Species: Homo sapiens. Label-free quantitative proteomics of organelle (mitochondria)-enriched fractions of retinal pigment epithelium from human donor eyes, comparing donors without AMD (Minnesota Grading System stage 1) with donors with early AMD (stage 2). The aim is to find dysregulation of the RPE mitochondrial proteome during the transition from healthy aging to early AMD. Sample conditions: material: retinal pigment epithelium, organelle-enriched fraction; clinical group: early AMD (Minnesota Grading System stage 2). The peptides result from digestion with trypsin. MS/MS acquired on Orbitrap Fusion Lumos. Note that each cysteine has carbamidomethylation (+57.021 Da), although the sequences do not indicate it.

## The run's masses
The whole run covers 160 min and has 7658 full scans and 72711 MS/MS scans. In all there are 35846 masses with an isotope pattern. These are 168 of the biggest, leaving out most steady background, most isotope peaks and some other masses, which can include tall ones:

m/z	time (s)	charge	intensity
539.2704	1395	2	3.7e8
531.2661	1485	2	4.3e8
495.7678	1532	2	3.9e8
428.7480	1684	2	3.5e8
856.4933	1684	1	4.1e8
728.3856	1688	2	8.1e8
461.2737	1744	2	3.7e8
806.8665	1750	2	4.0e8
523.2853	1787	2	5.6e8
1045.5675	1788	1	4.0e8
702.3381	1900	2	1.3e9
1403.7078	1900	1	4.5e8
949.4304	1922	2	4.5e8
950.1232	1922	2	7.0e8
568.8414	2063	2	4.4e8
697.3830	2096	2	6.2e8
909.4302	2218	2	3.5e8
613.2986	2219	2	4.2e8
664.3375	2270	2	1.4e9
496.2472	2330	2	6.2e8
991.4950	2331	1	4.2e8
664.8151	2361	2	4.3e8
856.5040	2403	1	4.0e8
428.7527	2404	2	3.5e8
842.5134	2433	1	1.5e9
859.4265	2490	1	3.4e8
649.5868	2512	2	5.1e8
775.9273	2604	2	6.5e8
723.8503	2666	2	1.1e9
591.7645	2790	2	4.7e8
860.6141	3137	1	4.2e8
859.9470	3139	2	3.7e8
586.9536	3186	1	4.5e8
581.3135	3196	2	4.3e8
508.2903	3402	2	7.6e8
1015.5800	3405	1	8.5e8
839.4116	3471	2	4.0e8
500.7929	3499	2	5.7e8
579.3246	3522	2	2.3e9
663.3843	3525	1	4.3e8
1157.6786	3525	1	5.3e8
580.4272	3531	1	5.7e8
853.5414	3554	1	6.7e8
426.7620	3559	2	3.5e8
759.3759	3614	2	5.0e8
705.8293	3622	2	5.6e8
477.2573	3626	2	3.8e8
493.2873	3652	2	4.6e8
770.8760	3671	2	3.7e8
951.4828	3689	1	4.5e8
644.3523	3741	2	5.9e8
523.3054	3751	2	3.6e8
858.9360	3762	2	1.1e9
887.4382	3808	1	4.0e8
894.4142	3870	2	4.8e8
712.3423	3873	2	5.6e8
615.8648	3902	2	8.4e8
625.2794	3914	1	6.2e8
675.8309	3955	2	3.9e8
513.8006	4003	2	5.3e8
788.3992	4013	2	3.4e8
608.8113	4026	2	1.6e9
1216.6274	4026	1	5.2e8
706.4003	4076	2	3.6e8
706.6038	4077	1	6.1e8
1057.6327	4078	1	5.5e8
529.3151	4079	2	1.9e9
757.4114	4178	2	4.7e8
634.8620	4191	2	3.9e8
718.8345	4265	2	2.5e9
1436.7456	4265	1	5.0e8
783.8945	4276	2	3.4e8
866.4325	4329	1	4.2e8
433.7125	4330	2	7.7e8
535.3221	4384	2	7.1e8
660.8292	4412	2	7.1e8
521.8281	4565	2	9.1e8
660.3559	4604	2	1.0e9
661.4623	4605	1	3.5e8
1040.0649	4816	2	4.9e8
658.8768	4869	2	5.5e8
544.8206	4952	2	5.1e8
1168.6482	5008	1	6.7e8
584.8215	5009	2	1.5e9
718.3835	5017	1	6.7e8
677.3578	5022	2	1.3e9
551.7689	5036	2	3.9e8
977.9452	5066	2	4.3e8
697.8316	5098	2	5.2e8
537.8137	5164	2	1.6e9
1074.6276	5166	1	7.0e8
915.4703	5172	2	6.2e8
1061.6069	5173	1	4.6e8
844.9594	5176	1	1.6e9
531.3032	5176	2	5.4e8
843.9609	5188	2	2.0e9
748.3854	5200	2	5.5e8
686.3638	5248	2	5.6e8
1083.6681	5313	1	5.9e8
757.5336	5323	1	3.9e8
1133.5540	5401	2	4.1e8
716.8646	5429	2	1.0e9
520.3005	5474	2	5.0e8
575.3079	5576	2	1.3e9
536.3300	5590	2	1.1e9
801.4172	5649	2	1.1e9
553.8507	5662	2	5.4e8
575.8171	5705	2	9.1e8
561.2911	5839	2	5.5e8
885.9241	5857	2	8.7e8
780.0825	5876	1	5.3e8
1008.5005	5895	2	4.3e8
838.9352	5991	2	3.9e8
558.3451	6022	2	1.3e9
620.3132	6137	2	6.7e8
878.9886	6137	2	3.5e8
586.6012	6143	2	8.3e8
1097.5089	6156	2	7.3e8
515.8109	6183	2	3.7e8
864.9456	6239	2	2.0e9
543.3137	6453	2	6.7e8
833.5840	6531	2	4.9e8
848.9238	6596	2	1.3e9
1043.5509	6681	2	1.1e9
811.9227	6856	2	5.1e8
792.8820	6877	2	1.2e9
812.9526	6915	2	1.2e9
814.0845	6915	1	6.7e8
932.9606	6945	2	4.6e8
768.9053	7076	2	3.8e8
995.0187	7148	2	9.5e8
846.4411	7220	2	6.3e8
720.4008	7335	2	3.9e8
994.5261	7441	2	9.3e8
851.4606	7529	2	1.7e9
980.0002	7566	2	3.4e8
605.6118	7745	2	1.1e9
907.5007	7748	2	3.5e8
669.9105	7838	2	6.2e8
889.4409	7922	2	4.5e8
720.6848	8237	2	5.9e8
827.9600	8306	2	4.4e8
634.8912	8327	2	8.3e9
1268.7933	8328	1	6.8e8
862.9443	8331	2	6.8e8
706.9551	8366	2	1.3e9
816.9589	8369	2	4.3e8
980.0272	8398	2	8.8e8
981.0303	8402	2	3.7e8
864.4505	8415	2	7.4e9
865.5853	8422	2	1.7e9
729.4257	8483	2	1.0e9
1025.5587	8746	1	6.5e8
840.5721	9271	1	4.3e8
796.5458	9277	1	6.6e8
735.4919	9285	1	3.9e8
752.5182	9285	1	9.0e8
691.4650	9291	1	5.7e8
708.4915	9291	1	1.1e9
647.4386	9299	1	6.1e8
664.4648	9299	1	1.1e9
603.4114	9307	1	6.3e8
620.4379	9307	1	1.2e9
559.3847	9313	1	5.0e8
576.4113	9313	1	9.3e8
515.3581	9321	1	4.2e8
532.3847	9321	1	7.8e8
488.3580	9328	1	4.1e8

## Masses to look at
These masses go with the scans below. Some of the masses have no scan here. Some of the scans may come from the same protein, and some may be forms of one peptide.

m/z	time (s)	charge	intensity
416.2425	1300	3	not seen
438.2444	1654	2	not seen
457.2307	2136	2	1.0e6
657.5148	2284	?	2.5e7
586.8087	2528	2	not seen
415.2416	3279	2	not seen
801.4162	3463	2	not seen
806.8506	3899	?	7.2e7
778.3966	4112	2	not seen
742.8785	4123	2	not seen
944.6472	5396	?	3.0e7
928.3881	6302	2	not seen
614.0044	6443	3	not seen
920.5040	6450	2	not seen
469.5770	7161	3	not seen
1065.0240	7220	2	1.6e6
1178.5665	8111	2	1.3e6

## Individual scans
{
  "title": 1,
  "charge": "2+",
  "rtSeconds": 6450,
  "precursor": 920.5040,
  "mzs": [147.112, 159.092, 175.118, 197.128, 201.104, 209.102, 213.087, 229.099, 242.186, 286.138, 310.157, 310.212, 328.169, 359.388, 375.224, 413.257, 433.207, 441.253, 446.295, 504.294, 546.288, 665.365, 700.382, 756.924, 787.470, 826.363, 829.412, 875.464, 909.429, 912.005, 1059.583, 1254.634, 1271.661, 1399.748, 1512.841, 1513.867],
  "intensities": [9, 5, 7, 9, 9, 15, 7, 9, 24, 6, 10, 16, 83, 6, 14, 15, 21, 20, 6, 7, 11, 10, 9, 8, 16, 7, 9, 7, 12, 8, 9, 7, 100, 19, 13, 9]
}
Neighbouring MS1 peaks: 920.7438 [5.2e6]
Labelled peaks: [(147.112, "y1"), (159.092, "immonium W"), (197.128, "internal PV"), (201.104, "a2"), (213.087, "internal PD"), (229.099, "b2"), (242.186, "internal IK"), (310.157, "b3-H2O"), (310.212, "internal PVI"), (328.169, "b3"), (413.257, "a4"), (441.253, "b4"), (446.295, "y4"), (700.382, "y12 2+"), (756.924, "y13 2+"), (875.464, "y7"), (1059.583, "y9"), (1254.634, "y11-NH3"), (1271.661, "y11"), (1399.748, "y12"), (1512.841, "y13")]
Best hit: MPVIKPDIANWELSVK, 0.99

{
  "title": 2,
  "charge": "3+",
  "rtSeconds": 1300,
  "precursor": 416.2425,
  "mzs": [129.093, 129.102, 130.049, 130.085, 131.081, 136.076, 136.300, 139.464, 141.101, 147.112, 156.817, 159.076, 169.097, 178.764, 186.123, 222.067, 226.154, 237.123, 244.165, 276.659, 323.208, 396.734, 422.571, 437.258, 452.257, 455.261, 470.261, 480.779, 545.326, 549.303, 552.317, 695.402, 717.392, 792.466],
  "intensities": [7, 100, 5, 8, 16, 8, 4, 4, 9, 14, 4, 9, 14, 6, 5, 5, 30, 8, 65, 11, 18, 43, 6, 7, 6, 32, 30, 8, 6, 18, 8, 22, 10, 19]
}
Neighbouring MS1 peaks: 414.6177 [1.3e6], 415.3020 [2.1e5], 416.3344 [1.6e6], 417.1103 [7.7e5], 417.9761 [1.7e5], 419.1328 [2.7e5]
Labelled peaks: [(129.102, "y1-H2O"), (130.085, "y1-NH3"), (131.081, "y3 2+"), (147.112, "y1"), (186.123, "y2-H2O"), (276.659, "y6 2+"), (455.261, "y5"), (552.317, "y6"), (695.402, "b8"), (792.466, "b9")]
Best hit: GGGLSLLPPPPGGK, 0.90

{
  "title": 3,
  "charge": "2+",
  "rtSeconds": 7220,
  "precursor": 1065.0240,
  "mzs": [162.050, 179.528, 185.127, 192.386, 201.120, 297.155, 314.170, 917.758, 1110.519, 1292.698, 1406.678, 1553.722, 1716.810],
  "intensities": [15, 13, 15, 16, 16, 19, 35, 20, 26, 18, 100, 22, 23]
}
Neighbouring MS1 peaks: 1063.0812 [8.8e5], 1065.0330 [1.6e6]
Labelled peaks: [(185.127, "b2"), (297.155, "internal PAQ"), (314.170, "b3"), (1110.519, "y9"), (1406.678, "y12"), (1553.722, "y13"), (1716.810, "y14")]
Best hit: ALEVYFPAQYVDQTDLEK, 0.90

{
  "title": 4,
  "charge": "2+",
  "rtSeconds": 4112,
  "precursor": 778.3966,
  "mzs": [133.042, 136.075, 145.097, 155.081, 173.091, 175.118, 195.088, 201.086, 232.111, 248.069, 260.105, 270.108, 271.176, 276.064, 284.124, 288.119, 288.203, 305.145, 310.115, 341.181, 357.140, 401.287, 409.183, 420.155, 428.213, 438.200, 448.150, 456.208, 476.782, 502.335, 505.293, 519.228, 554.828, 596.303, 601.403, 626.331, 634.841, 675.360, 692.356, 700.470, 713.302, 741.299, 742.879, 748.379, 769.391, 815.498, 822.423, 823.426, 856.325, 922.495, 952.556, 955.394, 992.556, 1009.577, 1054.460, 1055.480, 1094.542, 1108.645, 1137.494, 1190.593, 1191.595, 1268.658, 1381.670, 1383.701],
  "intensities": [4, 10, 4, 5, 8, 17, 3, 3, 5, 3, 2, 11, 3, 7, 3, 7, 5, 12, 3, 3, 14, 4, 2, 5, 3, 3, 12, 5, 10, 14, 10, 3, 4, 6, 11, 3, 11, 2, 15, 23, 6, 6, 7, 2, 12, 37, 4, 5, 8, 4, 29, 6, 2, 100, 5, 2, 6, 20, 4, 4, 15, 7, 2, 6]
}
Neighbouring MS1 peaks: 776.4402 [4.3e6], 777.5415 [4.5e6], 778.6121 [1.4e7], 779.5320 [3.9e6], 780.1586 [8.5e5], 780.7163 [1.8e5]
Labelled peaks: [(133.042, "immonium C(cam)"), (145.097, "a2"), (155.081, "b2-H2O"), (173.091, "b2"), (175.118, "y1"), (195.088, "internal GH"), (232.111, "internal CV-CO"), (248.069, "internal DC-CO"), (260.105, "internal CV"), (270.108, "b3-H2O"), (271.176, "y2-NH3"), (276.064, "internal DC"), (288.119, "b3"), (288.203, "y2"), (310.115, "internal GHD"), (401.287, "y3"), (409.183, "internal VGHD"), (420.155, "a4"), (448.150, "b4"), (476.782, "y8 2+"), (502.335, "y4"), (505.293, "y9 2+"), (554.828, "y10 2+"), (601.403, "y5"), (626.331, "y11-NH3 2+"), (634.841, "y11 2+"), (692.356, "y12 2+"), (700.470, "y6"), (713.302, "a7"), (741.299, "b7"), (742.879, "y13 2+"), (769.391, "prec-H2O 2+"), (815.498, "y7"), (856.325, "b8"), (952.556, "y8"), (955.394, "b9"), (992.556, "y9-NH3"), (1009.577, "y9"), (1054.460, "b10"), (1108.645, "y10"), (1137.494, "b11-H2O"), (1381.670, "b13"), (1383.701, "y12")]
Best hit: ATDCVGHDVVTLLR, 0.99

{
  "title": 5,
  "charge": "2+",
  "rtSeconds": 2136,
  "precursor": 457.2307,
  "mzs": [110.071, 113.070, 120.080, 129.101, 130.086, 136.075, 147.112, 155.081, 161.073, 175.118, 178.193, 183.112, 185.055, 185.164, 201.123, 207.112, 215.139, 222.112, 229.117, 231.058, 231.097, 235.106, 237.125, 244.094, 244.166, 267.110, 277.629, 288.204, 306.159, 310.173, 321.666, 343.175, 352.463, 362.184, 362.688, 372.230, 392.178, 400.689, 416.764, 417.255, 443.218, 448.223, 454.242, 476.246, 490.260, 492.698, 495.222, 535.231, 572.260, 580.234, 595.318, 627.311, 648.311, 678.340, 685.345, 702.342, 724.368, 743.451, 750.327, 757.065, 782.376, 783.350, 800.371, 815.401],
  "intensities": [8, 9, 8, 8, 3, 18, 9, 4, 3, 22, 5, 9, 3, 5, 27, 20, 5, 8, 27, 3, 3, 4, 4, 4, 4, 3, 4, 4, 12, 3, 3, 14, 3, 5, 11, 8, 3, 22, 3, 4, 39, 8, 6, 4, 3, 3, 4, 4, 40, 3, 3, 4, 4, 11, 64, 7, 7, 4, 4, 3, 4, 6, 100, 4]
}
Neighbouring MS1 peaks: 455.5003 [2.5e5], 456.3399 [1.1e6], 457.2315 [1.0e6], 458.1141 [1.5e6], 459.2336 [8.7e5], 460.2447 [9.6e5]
Labelled peaks: [(110.071, "immonium H"), (175.118, "y1"), (201.123, "a2"), (229.117, "b2"), (267.110, "internal EH"), (277.629, "y4-H2O 2+"), (306.159, "y2"), (343.175, "y5 2+"), (392.178, "y6-NH3 2+"), (400.689, "y6 2+"), (443.218, "y3"), (448.223, "prec-H2O 2+"), (495.222, "internal DLEH"), (572.260, "y4"), (685.345, "y5"), (783.350, "y6-NH3"), (800.371, "y6")]
Best hit: IDLEHMR, 0.99

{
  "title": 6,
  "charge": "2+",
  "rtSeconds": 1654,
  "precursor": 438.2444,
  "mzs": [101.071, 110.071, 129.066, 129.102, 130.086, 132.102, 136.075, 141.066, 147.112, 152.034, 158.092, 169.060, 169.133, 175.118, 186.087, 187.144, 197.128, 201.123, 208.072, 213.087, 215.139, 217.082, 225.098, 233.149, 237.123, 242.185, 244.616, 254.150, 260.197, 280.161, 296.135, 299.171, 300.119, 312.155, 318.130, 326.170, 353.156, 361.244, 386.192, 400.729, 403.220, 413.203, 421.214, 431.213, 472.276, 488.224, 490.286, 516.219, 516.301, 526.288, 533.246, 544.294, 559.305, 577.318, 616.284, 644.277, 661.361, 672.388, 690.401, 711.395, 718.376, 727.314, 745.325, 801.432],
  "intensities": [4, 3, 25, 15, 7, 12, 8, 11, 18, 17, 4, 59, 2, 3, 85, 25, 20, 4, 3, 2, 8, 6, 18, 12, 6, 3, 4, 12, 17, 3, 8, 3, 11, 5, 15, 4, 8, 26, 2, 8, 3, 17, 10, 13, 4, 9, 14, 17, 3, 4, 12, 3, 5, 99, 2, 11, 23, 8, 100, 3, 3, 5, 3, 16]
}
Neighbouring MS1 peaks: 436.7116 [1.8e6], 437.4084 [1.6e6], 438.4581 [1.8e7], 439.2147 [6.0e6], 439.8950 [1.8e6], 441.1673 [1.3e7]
Labelled peaks: [(101.071, "immonium Q"), (129.102, "y1-H2O"), (130.086, "y1-NH3"), (147.112, "y1"), (158.092, "a2"), (169.060, "b2-NH3"), (186.087, "b2"), (187.144, "internal TL-CO"), (197.128, "internal TL-H2O"), (201.123, "internal IS"), (215.139, "internal TL"), (217.082, "internal SE"), (242.185, "y2-H2O"), (260.197, "y2"), (280.161, "y5-H2O 2+"), (299.171, "b3"), (300.119, "internal SET-H2O"), (318.130, "internal SET"), (361.244, "y3"), (400.729, "y7-H2O 2+"), (431.213, "internal ISET"), (472.276, "y4-H2O"), (490.286, "y4"), (559.305, "y5-H2O"), (577.318, "y5"), (672.388, "y6-H2O"), (690.401, "y6"), (801.432, "y7-NH3")]
Best hit: GQISETLK, 0.99
Likely also present: SHAGYQTI (2+, m/z 438.71): y1 132.102, b2 225.098, y2 233.149, b3 296.135, b4 353.156, b5 516.219, b6 644.277, b7 745.325

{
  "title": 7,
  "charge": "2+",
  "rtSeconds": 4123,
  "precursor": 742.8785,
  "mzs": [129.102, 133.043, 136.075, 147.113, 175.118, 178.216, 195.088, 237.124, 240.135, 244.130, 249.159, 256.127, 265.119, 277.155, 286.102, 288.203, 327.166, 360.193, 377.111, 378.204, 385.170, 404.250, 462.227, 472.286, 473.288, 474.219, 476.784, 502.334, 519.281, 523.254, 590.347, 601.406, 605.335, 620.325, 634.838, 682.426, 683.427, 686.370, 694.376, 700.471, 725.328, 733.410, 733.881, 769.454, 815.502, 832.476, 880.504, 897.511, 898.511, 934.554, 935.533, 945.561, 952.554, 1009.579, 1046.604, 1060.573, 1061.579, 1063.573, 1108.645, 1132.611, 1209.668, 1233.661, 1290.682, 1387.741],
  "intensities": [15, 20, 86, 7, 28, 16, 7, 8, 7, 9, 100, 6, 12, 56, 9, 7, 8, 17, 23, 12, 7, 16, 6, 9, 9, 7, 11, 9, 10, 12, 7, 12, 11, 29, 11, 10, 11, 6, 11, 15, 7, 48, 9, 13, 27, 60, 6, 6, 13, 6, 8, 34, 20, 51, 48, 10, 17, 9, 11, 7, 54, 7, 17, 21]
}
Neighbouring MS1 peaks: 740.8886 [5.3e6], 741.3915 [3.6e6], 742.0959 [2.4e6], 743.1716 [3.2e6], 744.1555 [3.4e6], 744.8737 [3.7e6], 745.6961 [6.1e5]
Against scan 4, this peptide measures about 71.04 Da lighter. Shared peaks include scan 4's y5, y6, y7, y8, y8 2+, y9, y10 and y11 2+. Moved by the same mass: that scan's b4 to 377.111 (b3 here).
Labelled peaks: [(133.043, "immonium C(cam)"), (175.118, "y1"), (288.203, "y2"), (377.111, "b3"), (476.784, "y8 2+"), (502.334, "y4"), (601.406, "y5"), (634.838, "y11 2+"), (700.471, "y6"), (733.881, "prec-H2O 2+"), (815.502, "y7"), (934.554, "y8-H2O"), (935.533, "y8-NH3"), (952.554, "y8"), (1009.579, "y9"), (1108.645, "y10")]
Best hit: TDCVGHDVVTLLR, 0.99

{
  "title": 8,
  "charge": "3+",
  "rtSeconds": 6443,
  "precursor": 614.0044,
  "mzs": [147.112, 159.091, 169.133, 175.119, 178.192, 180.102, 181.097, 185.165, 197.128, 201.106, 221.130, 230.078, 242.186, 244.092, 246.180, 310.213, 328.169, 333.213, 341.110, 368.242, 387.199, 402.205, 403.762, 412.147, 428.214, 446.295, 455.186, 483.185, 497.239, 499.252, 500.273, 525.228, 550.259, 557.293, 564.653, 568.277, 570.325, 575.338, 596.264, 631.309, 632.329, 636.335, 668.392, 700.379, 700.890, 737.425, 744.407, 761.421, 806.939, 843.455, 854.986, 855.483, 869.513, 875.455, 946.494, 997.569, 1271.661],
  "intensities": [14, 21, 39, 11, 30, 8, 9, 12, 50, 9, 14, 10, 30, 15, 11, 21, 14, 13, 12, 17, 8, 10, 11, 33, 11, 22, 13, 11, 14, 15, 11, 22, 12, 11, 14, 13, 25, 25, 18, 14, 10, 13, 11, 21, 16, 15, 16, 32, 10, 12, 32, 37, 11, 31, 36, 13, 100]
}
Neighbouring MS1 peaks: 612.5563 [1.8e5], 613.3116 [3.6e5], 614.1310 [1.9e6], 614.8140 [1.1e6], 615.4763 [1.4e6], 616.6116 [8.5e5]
The same neutral mass as scan 1, at another charge and at about the same time. The peaks in common include scan 1's b3, y1, y4, y7, y11 and y12 2+.
Labelled peaks: [(147.112, "y1"), (159.091, "immonium W"), (201.106, "a2"), (246.180, "y2"), (310.213, "internal PVI"), (328.169, "b3"), (333.213, "y3"), (446.295, "y4"), (570.325, "y15 3+"), (575.338, "y5"), (636.335, "y11 2+"), (700.379, "y12 2+"), (761.421, "y6"), (854.986, "y15 2+"), (855.483, "y15 2+ isotope"), (875.455, "y7"), (946.494, "y8"), (1271.661, "y11")]
Best hit: MPVIKPDIANWELSVK, 0.99

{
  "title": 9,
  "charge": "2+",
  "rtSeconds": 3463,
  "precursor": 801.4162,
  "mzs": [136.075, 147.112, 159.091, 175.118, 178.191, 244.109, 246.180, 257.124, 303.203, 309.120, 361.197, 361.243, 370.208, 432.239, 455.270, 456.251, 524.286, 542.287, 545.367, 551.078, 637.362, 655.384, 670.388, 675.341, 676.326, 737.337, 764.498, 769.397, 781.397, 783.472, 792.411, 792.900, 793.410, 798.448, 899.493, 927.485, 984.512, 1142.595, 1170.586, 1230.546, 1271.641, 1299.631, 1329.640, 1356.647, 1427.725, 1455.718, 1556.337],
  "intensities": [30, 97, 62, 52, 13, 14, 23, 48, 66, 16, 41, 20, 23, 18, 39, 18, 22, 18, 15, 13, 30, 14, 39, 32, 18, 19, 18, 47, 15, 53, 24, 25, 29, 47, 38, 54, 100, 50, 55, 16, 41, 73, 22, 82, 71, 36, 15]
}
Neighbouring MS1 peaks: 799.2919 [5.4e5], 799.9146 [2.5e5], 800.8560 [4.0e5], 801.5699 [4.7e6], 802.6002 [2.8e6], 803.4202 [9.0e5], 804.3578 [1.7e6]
Labelled peaks: [(147.112, "y1"), (159.091, "immonium W"), (244.109, "internal GW"), (246.180, "y2"), (303.203, "y3"), (432.239, "y4"), (456.251, "b4"), (670.388, "b6"), (675.341, "y6"), (792.411, "prec-H2O 2+"), (792.900, "prec-NH3 2+"), (798.448, "b7"), (899.493, "a8"), (927.485, "b8"), (984.512, "b9"), (1142.595, "a10"), (1170.586, "b10"), (1271.641, "a11"), (1299.631, "b11"), (1356.647, "b12"), (1427.725, "y13-H2O"), (1455.718, "b13")]
Best hit: RGEITIQEGWEGVK, 0.99

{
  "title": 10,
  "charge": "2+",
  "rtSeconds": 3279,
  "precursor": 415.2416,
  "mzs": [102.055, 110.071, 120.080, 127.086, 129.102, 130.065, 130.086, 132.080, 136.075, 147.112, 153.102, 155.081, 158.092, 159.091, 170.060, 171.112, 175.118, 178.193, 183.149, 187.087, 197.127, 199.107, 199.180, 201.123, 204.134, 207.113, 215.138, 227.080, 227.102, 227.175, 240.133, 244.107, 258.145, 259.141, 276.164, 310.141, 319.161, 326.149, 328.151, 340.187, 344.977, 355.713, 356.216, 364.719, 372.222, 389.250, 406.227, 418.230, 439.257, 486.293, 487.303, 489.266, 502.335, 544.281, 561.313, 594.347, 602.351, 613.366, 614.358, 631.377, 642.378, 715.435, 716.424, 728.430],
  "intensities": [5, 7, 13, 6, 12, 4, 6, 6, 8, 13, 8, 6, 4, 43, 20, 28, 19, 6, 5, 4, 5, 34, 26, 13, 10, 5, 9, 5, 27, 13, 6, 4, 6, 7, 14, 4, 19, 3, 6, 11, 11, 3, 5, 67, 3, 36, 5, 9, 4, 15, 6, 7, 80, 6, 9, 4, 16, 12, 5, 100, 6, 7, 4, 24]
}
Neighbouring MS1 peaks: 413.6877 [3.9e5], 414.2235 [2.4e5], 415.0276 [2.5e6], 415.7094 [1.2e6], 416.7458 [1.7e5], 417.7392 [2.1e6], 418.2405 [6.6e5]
Labelled peaks: [(102.055, "immonium E"), (158.092, "y1-NH3"), (171.112, "a2"), (175.118, "y1"), (197.127, "internal LT-H2O"), (199.107, "b2"), (199.180, "internal LL-CO"), (215.138, "internal LT"), (227.102, "internal PE"), (227.175, "internal LL"), (259.141, "y2-NH3"), (276.164, "y2"), (310.141, "b3-H2O"), (328.151, "b3"), (340.187, "internal PEL"), (355.713, "y6-H2O 2+"), (356.216, "internal ELL"), (364.719, "y6 2+"), (372.222, "y3-NH3"), (389.250, "y3"), (502.335, "y4"), (613.366, "y5-H2O"), (631.377, "y5"), (728.430, "y6")]
Best hit: TPELLTR, 0.99

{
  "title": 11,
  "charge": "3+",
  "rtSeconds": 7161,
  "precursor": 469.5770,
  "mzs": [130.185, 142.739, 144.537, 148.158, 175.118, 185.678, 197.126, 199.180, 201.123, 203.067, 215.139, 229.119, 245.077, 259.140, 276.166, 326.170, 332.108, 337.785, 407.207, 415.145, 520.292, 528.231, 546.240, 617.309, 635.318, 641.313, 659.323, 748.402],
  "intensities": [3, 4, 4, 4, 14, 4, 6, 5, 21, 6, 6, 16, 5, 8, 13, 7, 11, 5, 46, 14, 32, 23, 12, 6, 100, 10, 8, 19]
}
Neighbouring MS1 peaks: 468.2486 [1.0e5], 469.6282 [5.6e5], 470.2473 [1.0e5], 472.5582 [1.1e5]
Labelled peaks: [(175.118, "y1"), (197.126, "internal TL-H2O"), (201.123, "b2"), (203.067, "internal SD"), (215.139, "internal TL"), (229.119, "internal ID"), (245.077, "internal DE"), (259.140, "y2-NH3"), (276.166, "y2"), (332.108, "internal SDE"), (407.207, "y3"), (520.292, "y4"), (528.231, "b5-H2O"), (546.240, "b5"), (617.309, "y5-H2O"), (635.318, "y5"), (641.313, "b6-H2O"), (659.323, "b6"), (748.402, "y6")]
Best hit: LSDETLIDIMTR, 0.99

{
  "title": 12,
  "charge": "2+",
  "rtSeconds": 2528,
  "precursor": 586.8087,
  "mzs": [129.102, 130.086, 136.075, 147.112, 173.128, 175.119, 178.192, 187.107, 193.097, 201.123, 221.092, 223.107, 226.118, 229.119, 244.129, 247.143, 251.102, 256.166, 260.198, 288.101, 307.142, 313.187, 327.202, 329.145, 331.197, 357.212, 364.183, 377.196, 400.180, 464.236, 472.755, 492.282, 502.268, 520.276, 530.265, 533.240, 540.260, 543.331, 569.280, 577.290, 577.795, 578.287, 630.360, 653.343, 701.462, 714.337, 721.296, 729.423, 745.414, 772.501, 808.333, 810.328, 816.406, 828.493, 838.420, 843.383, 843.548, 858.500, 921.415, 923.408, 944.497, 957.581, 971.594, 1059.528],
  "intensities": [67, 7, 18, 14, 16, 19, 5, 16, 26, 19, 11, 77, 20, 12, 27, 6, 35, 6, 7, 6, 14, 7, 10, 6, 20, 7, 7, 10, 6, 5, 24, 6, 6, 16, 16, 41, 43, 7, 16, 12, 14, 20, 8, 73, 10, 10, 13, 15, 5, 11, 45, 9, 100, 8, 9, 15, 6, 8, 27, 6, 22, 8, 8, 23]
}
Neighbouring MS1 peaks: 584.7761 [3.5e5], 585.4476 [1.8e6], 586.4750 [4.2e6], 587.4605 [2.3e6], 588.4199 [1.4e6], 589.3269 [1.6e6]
Labelled peaks: [(136.075, "immonium Y"), (175.119, "y1"), (201.123, "a2"), (229.119, "b2"), (357.212, "b3"), (377.196, "y3"), (464.236, "y7-NH3 2+"), (472.755, "y7 2+"), (492.282, "a4"), (502.268, "b4-H2O"), (520.276, "b4"), (530.265, "y8 2+"), (540.260, "y4"), (653.343, "y5"), (816.406, "y6"), (944.497, "y7"), (1059.528, "y8")]
Best hit: IDKYLYAMR, 0.99
Likely also present: SYLSGMPECK (2+, m/z 586.26): y1 147.112, b2 251.102, y2 307.142, b3 364.183, y4 533.240, y6 721.296, y7 808.333, y8 921.415

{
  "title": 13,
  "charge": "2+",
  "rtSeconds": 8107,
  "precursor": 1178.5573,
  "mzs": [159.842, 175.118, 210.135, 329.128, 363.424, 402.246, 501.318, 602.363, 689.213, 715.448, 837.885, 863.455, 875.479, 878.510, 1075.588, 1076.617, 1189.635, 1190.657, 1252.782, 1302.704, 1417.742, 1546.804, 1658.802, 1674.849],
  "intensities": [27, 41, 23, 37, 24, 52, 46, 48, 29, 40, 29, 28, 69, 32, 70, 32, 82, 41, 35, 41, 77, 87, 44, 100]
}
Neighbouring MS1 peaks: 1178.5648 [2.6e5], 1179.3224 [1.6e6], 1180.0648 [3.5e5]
Labelled peaks: [(175.118, "y1"), (402.246, "y3"), (501.318, "y4"), (602.363, "y5"), (715.448, "y6"), (875.479, "y7"), (1075.588, "y9"), (1189.635, "y10"), (1302.704, "y11"), (1417.742, "y12"), (1546.804, "y13"), (1674.849, "y14")]
Best hit: MGFCSVQEDINSLCLTVVQR, 0.99

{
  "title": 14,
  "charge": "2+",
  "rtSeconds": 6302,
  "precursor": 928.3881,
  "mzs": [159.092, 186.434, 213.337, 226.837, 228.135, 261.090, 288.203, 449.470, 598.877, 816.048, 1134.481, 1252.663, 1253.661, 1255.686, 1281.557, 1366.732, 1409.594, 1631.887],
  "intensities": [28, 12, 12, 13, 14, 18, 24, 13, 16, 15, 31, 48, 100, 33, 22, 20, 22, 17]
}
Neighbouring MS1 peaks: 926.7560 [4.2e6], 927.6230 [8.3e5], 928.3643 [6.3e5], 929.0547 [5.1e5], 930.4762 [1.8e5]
Labelled peaks: [(159.092, "immonium W"), (261.090, "b2"), (288.203, "y2"), (1134.481, "y10"), (1281.557, "y11"), (1409.594, "y13")]
Best hit: MEWGAFGDNGCLDDIR, 0.90

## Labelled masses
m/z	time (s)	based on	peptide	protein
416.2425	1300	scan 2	GGGLSLLPPPPGGK	NECAP1
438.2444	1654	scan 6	GQISETLK	HK1
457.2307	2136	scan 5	IDLEHMR	RAB28
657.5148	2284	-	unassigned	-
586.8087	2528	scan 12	IDKYLYAMR	HK1
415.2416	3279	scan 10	TPELLTR	HK1
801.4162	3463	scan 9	RGEITIQEGWEGVK	RAB39B
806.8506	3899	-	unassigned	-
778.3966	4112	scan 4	ATDCVGHDVVTLLR	HK1
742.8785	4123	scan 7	TDCVGHDVVTLLR	HK1
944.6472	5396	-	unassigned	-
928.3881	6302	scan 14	MEWGAFGDNGCLDDIR	HK1
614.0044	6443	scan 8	MPVIKPDIANWELSVK	PCCA
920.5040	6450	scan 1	MPVIKPDIANWELSVK	PCCA
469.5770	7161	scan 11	LSDETLIDIMTR	HK1
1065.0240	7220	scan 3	ALEVYFPAQYVDQTDLEK	HMGCS2
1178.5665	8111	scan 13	MGFCSVQEDINSLCLTVVQR	HMGCS2

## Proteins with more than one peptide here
- Scans 3 and 13: 2 peptides of Hydroxymethylglutaryl-CoA synthase, mitochondrial (HMGCS2, P54868). These scans cover residues 58-75 and 93-112 of its 508 residues.
- Scans 4, 6, 7, 10, 11, 12 and 14: 7 peptides of Hexokinase-1 (HK1, P19367). These scans cover residues 22-42, 325-331, 625-638, 707-722 and 770-777 of its 917 residues.